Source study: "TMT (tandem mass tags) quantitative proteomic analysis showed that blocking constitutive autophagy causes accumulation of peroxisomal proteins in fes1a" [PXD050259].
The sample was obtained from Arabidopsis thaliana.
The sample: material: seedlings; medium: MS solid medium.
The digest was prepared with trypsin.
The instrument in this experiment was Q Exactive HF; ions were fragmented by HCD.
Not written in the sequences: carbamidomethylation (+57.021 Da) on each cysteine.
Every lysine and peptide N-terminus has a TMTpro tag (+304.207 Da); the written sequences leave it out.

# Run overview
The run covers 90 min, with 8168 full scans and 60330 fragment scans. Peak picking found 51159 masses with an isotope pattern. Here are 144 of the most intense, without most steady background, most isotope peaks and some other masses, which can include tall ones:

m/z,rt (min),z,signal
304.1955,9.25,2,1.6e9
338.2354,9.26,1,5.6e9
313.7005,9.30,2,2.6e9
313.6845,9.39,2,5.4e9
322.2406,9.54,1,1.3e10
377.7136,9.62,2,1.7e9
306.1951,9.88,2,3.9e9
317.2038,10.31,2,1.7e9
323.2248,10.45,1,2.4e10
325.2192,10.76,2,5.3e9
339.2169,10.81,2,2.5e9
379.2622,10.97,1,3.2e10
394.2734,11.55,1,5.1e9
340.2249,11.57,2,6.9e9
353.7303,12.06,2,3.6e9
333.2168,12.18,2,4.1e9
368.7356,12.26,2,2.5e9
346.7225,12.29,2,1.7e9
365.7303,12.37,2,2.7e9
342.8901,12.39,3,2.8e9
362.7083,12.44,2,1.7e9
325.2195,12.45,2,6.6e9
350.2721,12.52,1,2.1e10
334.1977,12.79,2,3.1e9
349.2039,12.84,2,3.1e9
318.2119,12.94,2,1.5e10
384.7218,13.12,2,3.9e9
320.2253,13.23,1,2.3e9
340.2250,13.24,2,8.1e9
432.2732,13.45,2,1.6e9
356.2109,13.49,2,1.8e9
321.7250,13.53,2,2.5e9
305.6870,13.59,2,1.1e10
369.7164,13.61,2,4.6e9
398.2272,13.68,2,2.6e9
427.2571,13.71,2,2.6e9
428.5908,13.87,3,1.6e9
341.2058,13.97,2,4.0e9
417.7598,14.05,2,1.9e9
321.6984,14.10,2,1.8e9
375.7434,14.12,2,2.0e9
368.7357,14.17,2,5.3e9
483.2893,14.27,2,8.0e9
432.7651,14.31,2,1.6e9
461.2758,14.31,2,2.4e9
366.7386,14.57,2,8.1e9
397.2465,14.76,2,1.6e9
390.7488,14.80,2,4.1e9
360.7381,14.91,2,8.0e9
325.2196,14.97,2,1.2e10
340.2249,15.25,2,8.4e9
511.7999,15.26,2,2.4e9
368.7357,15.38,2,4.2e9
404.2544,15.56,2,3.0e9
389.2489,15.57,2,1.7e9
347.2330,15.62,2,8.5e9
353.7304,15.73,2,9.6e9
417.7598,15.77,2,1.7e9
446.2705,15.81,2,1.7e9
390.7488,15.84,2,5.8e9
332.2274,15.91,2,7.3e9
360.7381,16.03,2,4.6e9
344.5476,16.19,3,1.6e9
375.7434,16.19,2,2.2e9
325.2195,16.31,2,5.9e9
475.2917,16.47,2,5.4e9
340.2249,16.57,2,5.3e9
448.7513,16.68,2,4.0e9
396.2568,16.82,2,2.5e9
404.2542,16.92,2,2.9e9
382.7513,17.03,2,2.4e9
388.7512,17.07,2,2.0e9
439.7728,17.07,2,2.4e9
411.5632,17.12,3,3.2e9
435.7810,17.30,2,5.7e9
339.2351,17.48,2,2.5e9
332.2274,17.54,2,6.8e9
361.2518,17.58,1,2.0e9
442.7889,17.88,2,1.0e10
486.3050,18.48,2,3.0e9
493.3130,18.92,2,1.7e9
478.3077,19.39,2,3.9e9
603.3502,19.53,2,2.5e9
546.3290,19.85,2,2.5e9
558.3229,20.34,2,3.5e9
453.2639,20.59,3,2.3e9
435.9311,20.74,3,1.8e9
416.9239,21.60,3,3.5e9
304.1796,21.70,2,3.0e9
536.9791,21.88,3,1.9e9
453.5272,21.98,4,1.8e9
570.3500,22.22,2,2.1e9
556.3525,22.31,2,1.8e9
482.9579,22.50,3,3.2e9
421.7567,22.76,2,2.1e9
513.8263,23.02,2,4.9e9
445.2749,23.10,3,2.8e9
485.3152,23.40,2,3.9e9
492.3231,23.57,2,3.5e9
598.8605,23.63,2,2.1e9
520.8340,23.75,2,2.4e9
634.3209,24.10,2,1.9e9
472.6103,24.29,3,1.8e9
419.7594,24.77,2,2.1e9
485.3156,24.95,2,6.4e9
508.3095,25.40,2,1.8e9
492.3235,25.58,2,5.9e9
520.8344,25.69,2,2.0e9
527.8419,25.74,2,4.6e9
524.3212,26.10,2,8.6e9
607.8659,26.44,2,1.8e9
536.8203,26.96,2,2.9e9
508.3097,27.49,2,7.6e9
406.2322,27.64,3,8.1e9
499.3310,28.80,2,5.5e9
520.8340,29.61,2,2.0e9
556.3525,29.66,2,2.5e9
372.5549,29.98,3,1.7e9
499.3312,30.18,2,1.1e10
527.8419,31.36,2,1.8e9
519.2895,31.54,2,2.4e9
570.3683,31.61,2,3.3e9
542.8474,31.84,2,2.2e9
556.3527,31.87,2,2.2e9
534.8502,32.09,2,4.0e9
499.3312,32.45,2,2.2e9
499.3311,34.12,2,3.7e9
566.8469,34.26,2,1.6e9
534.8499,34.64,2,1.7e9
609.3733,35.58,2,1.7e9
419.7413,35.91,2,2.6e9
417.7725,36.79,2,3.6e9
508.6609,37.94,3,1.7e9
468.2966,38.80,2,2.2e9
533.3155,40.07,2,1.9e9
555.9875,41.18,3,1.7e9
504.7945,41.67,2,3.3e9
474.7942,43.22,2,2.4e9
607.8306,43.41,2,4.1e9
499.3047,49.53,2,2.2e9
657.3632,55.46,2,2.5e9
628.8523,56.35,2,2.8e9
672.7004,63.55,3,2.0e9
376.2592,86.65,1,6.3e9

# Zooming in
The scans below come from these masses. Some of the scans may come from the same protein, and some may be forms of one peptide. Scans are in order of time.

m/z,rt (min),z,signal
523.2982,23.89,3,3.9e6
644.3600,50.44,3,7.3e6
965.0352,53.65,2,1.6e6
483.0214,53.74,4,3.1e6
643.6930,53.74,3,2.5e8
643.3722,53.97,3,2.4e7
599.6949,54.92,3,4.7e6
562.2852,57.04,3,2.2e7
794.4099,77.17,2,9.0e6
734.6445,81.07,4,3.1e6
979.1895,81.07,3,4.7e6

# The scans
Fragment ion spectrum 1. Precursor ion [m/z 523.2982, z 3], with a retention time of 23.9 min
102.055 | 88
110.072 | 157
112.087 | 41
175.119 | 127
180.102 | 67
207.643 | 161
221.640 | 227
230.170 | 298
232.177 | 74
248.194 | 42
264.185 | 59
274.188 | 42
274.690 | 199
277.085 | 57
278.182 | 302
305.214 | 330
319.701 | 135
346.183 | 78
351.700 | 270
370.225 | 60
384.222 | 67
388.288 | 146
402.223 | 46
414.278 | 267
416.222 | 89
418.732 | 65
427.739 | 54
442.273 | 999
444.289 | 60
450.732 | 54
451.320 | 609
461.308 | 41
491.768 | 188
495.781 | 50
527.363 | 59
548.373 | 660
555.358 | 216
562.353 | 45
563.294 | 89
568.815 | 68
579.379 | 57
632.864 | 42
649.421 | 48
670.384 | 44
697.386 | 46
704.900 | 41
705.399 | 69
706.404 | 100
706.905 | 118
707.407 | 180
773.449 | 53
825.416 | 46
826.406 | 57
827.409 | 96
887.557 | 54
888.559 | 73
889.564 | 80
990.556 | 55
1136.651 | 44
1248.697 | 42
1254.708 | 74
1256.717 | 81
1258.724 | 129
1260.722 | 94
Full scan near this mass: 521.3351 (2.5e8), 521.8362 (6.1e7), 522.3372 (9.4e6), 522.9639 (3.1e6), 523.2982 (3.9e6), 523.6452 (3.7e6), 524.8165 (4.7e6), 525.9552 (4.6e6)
Proposed peptides:
* HLM(ox)ESTPK picked at isotope +1 (99%)
Assignments: {"102.06": "immonium E", "110.07": "immonium H", "221.64": "b1^2+", "274.69": "y2^2+", "277.09": "int M(ox)E", "278.18": "b2^2+", "305.21": "whole tag", "351.70": "b3^2+", "414.28": "a1", "416.22": "b4^2+", "442.27": "b1", "450.73": "b5-H2O^2+", "451.32": "y1", "527.36": "a2", "548.37": "y2", "555.36": "b2", "649.42": "y3"}

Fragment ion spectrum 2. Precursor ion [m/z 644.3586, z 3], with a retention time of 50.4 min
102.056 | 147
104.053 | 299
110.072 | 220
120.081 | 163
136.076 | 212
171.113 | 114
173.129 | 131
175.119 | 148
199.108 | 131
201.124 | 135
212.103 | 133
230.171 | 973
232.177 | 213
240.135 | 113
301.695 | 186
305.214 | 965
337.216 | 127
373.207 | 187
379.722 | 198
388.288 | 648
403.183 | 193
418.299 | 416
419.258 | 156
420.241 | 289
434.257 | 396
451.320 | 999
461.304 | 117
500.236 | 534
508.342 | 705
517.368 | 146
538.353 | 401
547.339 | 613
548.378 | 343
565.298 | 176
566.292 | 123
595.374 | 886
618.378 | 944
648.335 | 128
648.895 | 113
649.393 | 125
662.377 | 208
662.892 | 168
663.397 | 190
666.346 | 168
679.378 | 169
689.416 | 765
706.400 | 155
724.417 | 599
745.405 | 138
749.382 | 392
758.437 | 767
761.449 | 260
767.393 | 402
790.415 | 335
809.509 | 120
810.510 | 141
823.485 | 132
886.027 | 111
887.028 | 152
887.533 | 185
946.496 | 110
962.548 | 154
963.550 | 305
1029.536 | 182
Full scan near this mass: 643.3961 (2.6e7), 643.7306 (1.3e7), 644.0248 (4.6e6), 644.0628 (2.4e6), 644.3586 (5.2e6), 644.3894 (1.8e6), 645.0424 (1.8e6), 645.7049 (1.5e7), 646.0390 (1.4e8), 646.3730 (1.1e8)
Proposed peptides:
* LEAACVGTVESGK picked at isotope +2 (99%)
Assignments: {"102.06": "immonium E", "305.21": "whole tag", "418.30": "b1", "451.32": "y1", "508.34": "y2", "547.34": "b2", "595.37": "y3", "618.38": "b3", "689.42": "b4", "706.40": "y4-H2O", "724.42": "y4", "823.49": "y5", "963.55": "y7-H2O"}

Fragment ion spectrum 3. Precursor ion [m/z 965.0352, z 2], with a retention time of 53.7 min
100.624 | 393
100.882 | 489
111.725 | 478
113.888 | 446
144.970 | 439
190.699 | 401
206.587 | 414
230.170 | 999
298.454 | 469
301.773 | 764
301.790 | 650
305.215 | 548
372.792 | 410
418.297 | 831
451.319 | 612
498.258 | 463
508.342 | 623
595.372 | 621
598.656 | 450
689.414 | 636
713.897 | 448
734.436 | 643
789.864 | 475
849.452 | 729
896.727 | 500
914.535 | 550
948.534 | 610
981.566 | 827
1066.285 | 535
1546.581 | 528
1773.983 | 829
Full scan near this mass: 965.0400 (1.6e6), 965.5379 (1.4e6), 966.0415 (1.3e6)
Proposed peptides:
* LEAACVGTVESGK (99%)
Assignments: {"305.22": "whole tag", "418.30": "b1", "451.32": "y1", "508.34": "y2", "595.37": "y3", "689.41": "b4", "849.45": "b5", "981.57": "y7"}

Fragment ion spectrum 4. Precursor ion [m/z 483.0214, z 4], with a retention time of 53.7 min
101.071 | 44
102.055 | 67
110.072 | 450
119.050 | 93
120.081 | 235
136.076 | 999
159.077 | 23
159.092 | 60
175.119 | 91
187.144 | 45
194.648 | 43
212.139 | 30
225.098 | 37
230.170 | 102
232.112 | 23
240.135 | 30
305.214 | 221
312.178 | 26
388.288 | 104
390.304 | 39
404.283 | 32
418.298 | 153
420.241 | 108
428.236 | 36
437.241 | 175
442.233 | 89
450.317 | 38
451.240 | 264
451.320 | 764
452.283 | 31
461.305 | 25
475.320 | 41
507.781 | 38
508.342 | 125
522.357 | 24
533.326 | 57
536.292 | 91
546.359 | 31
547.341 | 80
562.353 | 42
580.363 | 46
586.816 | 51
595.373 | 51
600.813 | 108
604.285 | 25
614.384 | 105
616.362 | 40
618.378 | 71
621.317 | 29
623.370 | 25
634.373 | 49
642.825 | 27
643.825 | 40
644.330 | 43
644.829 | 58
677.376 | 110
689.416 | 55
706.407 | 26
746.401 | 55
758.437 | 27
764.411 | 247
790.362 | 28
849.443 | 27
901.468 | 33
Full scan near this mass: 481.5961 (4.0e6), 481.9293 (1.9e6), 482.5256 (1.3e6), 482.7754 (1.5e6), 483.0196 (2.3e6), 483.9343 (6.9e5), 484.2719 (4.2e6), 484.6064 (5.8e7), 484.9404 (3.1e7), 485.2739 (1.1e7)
Same neutral mass as scan 3, at another charge and at about the same time. The peaks in common include scan 3's b1, b4, b5, y1, y2 and y3.
Proposed peptides:
* LEAACVGTVESGK (99%)
Assignments: {"102.06": "immonium E", "305.21": "whole tag", "390.30": "a1", "418.30": "b1", "451.32": "y1", "508.34": "y2", "547.34": "b2", "595.37": "y3", "618.38": "b3", "689.42": "b4", "706.41": "y4-H2O", "849.44": "b5"}

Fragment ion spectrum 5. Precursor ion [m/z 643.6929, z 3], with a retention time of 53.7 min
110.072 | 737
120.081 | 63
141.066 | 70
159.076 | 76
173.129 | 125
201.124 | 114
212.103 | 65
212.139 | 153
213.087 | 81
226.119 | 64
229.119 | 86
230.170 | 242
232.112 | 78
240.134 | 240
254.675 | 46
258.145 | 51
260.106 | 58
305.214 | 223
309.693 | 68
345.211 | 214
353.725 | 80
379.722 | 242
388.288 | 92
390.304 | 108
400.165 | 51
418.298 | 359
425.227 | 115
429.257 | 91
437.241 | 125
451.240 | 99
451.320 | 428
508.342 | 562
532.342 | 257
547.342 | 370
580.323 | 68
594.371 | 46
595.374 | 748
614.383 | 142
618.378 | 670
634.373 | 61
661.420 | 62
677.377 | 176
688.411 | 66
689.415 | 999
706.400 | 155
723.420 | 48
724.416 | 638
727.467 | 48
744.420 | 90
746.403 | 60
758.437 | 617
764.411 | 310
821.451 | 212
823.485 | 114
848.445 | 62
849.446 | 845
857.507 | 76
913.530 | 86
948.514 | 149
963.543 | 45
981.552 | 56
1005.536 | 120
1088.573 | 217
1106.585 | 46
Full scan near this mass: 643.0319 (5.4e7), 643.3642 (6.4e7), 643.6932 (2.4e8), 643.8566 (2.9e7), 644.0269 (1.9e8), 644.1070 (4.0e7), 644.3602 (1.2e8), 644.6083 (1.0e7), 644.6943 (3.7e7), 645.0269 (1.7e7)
Same neutral mass as scan 4, at another charge and at about the same time. Shared peaks include that scan's b1, b2, b3, b4, b5, y1, y2 and y3.
Proposed peptides:
* LEAACVGTVESGK (99%)
Assignments: {"141.07": "int GT-H2O", "159.08": "int GT", "173.13": "int TV-CO", "201.12": "int TV", "229.12": "int VE", "232.11": "int CV-CO", "240.13": "int VGT-H2O", "254.68": "y2^2+", "258.15": "int VGT", "260.11": "int CV", "305.21": "whole tag", "390.30": "a1", "418.30": "b1", "451.32": "y1", "508.34": "y2", "547.34": "b2", "595.37": "y3", "618.38": "b3", "661.42": "a4", "689.42": "b4", "706.40": "y4-H2O", "724.42": "y4", "821.45": "a5", "823.49": "y5", "849.45": "b5", "948.51": "b6", "963.54": "y7-H2O", "981.55": "y7", "1005.54": "b7", "1088.57": "b8-H2O", "1106.59": "b8"}

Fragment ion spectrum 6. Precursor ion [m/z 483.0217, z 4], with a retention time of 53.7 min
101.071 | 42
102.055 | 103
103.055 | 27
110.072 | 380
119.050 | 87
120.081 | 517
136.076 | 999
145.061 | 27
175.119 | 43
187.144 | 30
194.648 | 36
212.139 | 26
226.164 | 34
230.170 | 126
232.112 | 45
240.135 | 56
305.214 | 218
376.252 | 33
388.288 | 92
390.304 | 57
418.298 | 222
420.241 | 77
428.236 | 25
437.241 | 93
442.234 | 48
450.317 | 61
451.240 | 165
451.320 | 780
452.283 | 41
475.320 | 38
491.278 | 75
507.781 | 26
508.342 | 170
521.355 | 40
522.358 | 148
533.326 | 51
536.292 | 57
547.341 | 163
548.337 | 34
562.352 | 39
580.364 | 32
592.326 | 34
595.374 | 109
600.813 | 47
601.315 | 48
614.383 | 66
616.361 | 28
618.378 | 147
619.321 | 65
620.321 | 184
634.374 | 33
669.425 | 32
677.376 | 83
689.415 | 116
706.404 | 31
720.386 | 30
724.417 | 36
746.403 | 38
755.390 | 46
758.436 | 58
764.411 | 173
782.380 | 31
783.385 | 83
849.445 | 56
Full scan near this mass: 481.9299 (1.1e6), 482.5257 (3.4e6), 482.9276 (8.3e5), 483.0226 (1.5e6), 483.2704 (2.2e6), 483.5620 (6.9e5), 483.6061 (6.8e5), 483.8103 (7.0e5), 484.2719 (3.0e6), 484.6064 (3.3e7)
Same neutral mass as scan 5, in a different charge state and at about the same time. The peaks in common include scan 5's b2, b3, b4, b5, y1, y2, y3 and y4.
Proposed peptides:
* LEAACVGTVESGK (99%)
Assignments: {"102.06": "immonium E", "226.16": "y1^2+", "305.21": "whole tag", "390.30": "a1", "418.30": "b1", "451.32": "y1", "491.28": "y7^2+", "508.34": "y2", "547.34": "b2", "595.37": "y3", "618.38": "b3", "689.42": "b4", "706.40": "y4-H2O", "724.42": "y4", "849.45": "b5"}

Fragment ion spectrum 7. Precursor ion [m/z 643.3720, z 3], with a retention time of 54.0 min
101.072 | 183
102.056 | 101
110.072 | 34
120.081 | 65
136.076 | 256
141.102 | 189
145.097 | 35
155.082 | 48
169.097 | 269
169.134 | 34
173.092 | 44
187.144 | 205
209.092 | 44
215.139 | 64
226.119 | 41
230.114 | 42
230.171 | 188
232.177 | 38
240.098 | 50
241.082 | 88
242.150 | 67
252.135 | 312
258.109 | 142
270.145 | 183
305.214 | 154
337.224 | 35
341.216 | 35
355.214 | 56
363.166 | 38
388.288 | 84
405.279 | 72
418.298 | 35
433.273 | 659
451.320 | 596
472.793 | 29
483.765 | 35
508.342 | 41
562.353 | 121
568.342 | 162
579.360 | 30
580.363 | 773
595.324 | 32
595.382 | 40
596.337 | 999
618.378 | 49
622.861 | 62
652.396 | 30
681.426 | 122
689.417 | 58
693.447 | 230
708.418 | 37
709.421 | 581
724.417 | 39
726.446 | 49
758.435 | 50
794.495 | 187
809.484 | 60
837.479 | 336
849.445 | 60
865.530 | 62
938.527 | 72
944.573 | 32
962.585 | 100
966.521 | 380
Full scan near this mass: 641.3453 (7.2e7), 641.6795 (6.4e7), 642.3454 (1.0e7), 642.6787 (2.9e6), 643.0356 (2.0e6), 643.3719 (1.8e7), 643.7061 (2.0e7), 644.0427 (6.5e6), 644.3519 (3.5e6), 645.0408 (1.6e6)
Proposed peptides:
* QYIQEPATIEK (99%)
Assignments: {"101.07": "immonium Q", "102.06": "immonium E", "136.08": "immonium Y", "141.10": "int PA-CO", "145.10": "int AT-CO", "155.08": "int AT-H2O", "169.10": "int PA", "173.09": "int AT", "187.14": "int TI-CO", "215.14": "int TI", "230.11": "int QE-CO", "240.10": "int QE-H2O", "242.15": "int IQ", "252.14": "int PAT-H2O", "258.11": "int QE", "270.15": "int PAT", "305.21": "whole tag", "405.28": "a1", "433.27": "b1", "451.32": "y1", "472.79": "y6-H2O^2+", "562.35": "y2-H2O", "568.34": "a2", "580.36": "y2", "596.34": "b2", "681.43": "a3", "693.45": "y3", "709.42": "b3", "794.50": "y4", "809.48": "a4", "837.48": "b4", "865.53": "y5", "938.53": "a5", "944.57": "y6-H2O", "962.59": "y6", "966.52": "b5"}
Probable co-eluting peptide: LEAACVGTVESGK (3+, m/z 643.69): y2 508.34, b3 618.38, b4 689.42, y4 724.42, b5 849.45

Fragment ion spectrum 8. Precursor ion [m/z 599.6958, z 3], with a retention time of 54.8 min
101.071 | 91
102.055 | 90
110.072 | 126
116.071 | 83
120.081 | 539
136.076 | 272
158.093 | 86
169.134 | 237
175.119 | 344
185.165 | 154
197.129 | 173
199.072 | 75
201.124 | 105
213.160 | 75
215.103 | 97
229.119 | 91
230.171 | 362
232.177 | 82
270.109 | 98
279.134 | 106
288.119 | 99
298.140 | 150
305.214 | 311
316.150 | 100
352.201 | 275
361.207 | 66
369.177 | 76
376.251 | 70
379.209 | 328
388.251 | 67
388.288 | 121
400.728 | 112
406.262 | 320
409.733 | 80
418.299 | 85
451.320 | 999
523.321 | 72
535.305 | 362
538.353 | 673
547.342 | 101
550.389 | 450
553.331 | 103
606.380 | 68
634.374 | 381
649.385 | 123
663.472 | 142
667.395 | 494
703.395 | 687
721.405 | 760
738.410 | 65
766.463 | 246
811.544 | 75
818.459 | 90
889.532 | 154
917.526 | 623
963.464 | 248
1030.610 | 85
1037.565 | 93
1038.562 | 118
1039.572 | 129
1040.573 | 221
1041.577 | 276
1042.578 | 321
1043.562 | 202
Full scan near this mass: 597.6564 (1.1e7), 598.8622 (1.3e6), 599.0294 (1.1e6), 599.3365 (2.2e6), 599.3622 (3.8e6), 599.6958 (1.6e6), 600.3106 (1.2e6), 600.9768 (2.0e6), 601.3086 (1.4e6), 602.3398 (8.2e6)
Proposed peptides:
* TEVSPVIVESK picked at isotope +1 (99%)
Assignments: {"102.06": "immonium E", "169.13": "int PV-CO", "185.17": "int VI-CO", "197.13": "int PV", "201.12": "int EV-CO", "213.16": "int VI", "229.12": "int EV", "298.14": "int EVS-H2O", "305.21": "whole tag", "316.15": "int EVS", "406.26": "b1", "451.32": "y1", "535.31": "b2", "538.35": "y2", "606.38": "a3", "634.37": "b3", "649.39": "y3-H2O", "667.40": "y3", "703.40": "b4-H2O", "721.41": "b4", "766.46": "y4", "818.46": "b5", "889.53": "a6", "917.53": "b6", "1030.61": "b7"}

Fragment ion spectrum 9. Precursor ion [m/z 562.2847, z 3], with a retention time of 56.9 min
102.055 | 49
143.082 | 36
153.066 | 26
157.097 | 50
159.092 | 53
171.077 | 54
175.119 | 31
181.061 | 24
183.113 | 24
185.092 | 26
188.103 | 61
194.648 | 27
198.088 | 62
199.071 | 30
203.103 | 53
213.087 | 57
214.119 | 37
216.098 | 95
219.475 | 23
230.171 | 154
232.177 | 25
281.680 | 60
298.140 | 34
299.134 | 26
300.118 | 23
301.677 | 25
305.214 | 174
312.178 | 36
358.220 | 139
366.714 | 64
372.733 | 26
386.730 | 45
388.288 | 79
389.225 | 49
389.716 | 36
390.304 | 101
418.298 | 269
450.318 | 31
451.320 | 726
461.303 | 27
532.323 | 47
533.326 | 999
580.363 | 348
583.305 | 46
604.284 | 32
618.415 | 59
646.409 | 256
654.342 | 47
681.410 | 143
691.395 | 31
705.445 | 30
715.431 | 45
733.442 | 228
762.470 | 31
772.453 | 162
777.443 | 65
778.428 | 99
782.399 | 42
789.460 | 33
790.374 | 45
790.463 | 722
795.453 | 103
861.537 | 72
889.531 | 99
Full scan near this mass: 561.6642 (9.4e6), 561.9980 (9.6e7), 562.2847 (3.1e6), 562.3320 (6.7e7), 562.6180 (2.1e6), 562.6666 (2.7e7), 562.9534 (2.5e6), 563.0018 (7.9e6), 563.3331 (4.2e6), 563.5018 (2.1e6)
Proposed peptides:
* YDAAGIWYEHR (90%)
Assignments: {"102.06": "immonium E", "159.09": "immonium W", "175.12": "y1", "305.21": "whole tag", "312.18": "y2", "583.31": "b2", "604.28": "y4", "654.34": "b3", "782.40": "b5"}

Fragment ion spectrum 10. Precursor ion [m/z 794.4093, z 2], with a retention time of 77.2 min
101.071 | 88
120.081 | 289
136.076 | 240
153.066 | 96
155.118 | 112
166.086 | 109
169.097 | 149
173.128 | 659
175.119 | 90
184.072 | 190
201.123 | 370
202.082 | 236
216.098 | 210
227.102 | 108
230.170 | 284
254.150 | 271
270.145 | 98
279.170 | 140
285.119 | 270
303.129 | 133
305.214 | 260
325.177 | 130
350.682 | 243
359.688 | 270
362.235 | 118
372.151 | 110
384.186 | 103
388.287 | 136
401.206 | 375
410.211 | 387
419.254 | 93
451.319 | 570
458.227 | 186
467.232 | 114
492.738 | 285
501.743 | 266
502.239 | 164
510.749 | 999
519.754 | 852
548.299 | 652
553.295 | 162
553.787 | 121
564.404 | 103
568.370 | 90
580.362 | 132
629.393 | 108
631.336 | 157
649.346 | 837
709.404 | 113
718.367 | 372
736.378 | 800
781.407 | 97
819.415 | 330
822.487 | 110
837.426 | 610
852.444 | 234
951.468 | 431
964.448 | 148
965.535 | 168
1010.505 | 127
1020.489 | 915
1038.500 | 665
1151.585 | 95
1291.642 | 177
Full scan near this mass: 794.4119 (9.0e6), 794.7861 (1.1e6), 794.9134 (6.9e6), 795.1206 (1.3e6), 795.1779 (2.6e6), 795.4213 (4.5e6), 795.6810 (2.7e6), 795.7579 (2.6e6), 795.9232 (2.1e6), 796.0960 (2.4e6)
Proposed peptides:
* GGETSTNSIASIF (99%)
Assignments: {"120.08": "immonium F", "166.09": "y1", "173.13": "int SI-CO", "184.07": "int NS-H2O", "201.12": "int SI", "202.08": "int NS", "216.10": "int TN", "279.17": "y2", "285.12": "int STN-H2O", "303.13": "int STN", "305.21": "whole tag", "362.24": "b1", "419.25": "b2", "548.30": "b3", "631.34": "b4-H2O", "649.35": "b4", "718.37": "b5-H2O", "736.38": "b5", "819.42": "b6-H2O", "837.43": "b6", "852.44": "y8", "951.47": "b7", "1010.51": "a8", "1020.49": "b8-H2O", "1038.50": "b8", "1151.59": "b9", "1291.64": "b11-H2O"}

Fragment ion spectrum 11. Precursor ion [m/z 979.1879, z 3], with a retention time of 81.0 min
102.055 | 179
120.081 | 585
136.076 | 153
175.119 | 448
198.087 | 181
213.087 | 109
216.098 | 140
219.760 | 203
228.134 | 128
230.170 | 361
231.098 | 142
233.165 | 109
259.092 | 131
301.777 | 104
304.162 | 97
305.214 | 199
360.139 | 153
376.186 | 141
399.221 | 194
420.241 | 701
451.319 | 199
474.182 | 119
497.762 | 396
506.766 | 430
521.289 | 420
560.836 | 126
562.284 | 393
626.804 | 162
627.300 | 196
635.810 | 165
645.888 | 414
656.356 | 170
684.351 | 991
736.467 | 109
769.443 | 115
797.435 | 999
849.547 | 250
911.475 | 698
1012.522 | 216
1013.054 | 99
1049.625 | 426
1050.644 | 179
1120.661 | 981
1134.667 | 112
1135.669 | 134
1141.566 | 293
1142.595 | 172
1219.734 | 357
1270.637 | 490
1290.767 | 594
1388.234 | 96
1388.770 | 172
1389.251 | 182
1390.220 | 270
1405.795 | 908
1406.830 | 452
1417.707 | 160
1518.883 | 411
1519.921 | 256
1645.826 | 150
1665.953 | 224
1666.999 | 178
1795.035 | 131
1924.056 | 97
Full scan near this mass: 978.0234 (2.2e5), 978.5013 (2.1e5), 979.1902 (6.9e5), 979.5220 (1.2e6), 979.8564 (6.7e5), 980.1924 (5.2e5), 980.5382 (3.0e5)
Proposed peptides:
* DTYLNTEEFIDAVAAELKER (99%)
Assignments: {"102.06": "immonium E", "120.08": "immonium F", "136.08": "immonium Y", "175.12": "y1", "198.09": "int NT-H2O", "213.09": "int TE-H2O", "216.10": "int NT", "228.13": "int LN", "231.10": "int TE", "259.09": "int EE", "304.16": "y2", "305.21": "whole tag", "360.14": "int TEE", "376.19": "int FID", "399.22": "int IDAV", "420.24": "b1", "474.18": "int NTEE", "521.29": "b2", "560.84": "y7^2+", "645.89": "y9^2+", "656.36": "a3", "684.35": "b3", "736.47": "y3", "769.44": "a4", "797.44": "b4", "849.55": "y4", "911.48": "b5", "1012.52": "b6", "1013.05": "y15^2+", "1049.63": "y6", "1120.66": "y7", "1141.57": "b7", "1219.73": "y8", "1290.77": "y9", "1388.77": "y10-NH3", "1405.80": "y10", "1518.88": "y11", "1665.95": "y12"}

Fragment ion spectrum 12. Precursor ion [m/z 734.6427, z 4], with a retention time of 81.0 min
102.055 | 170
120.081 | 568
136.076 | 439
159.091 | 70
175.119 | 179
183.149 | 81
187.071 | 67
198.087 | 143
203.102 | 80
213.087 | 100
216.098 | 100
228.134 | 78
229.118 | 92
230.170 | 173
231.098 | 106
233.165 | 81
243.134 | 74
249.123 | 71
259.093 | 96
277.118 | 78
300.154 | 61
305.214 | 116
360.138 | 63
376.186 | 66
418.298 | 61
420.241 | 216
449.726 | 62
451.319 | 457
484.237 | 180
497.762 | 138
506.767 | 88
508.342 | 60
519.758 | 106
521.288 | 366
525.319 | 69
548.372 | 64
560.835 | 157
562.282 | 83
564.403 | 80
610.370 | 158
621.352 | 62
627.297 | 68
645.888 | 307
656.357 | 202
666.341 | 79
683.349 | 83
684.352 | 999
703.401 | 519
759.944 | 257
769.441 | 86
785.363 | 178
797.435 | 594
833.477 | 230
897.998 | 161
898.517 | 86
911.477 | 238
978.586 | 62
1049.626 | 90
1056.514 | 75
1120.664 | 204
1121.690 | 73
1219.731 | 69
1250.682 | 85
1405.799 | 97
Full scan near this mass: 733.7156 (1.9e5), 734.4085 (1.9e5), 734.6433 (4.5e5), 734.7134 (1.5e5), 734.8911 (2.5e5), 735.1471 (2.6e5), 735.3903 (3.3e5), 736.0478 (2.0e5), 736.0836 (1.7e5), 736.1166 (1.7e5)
Same neutral mass as scan 11, in a different charge state and at about the same time. The peaks in common include that scan's b5, y1, y6, y7, y7^2+, y8, y9^2+ and y10.
Proposed peptides:
* DTYLNTEEFIDAVAAELKER (99%)
Assignments: {"102.06": "immonium E", "120.08": "immonium F", "136.08": "immonium Y", "175.12": "y1", "187.07": "int DA", "198.09": "int NT-H2O", "203.10": "int TE-CO", "213.09": "int TE-H2O", "216.10": "int NT", "228.13": "int LN", "229.12": "int ID", "231.10": "int TE", "243.13": "int EL", "249.12": "int EF-CO", "259.09": "int EE", "277.12": "int EF", "300.15": "int IDA", "305.21": "whole tag", "360.14": "int TEE", "376.19": "int FID", "420.24": "b1", "521.29": "b2", "525.32": "y6^2+", "560.84": "y7^2+", "610.37": "y8^2+", "645.89": "y9^2+", "656.36": "a3", "666.34": "b3-H2O", "684.35": "b3", "703.40": "y10^2+", "759.94": "y11^2+", "769.44": "a4", "797.44": "b4", "833.48": "y12^2+", "898.00": "y13^2+", "911.48": "b5", "978.59": "y5", "1049.63": "y6", "1120.66": "y7", "1219.73": "y8", "1405.80": "y10"}

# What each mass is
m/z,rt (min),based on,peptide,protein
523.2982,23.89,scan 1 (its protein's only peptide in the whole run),HLM(ox)ESTPK picked at isotope +1,IQD32 (rests on one peptide)
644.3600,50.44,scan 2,LEAACVGTVESGK picked at isotope +2,CICDH
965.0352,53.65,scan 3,LEAACVGTVESGK,CICDH
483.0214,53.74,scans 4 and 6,LEAACVGTVESGK,CICDH
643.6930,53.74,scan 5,LEAACVGTVESGK,CICDH
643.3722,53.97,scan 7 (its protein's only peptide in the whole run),QYIQEPATIEK,Copia-like retroelement pol polyprotein (O82209) (rests on one peptide)
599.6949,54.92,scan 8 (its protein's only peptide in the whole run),TEVSPVIVESK picked at isotope +1,IQD32 (rests on one peptide)
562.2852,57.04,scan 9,YDAAGIWYEHR,CICDH
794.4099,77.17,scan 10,GGETSTNSIASIF,CICDH (or a close relative)
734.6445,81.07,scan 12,DTYLNTEEFIDAVAAELKER,CICDH
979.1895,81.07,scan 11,DTYLNTEEFIDAVAAELKER,CICDH

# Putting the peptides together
- Scans 1 and 8: 2 peptides of Protein IQ-DOMAIN 32 (IQD32, Q9FXI5). These scans cover residues 139-149 and 309-316 of its 794 residues.
- Scans 2, 3, 4, 5, 6, 9, 10, 11 and 12: 4 peptides of Cytosolic isocitrate dehydrogenase [NADP] (CICDH, Q9SRZ6). These scans cover residues 239-249, 322-334, 359-371 and 388-407 of its 410 residues. 1 of the peptides could also come from a close relative.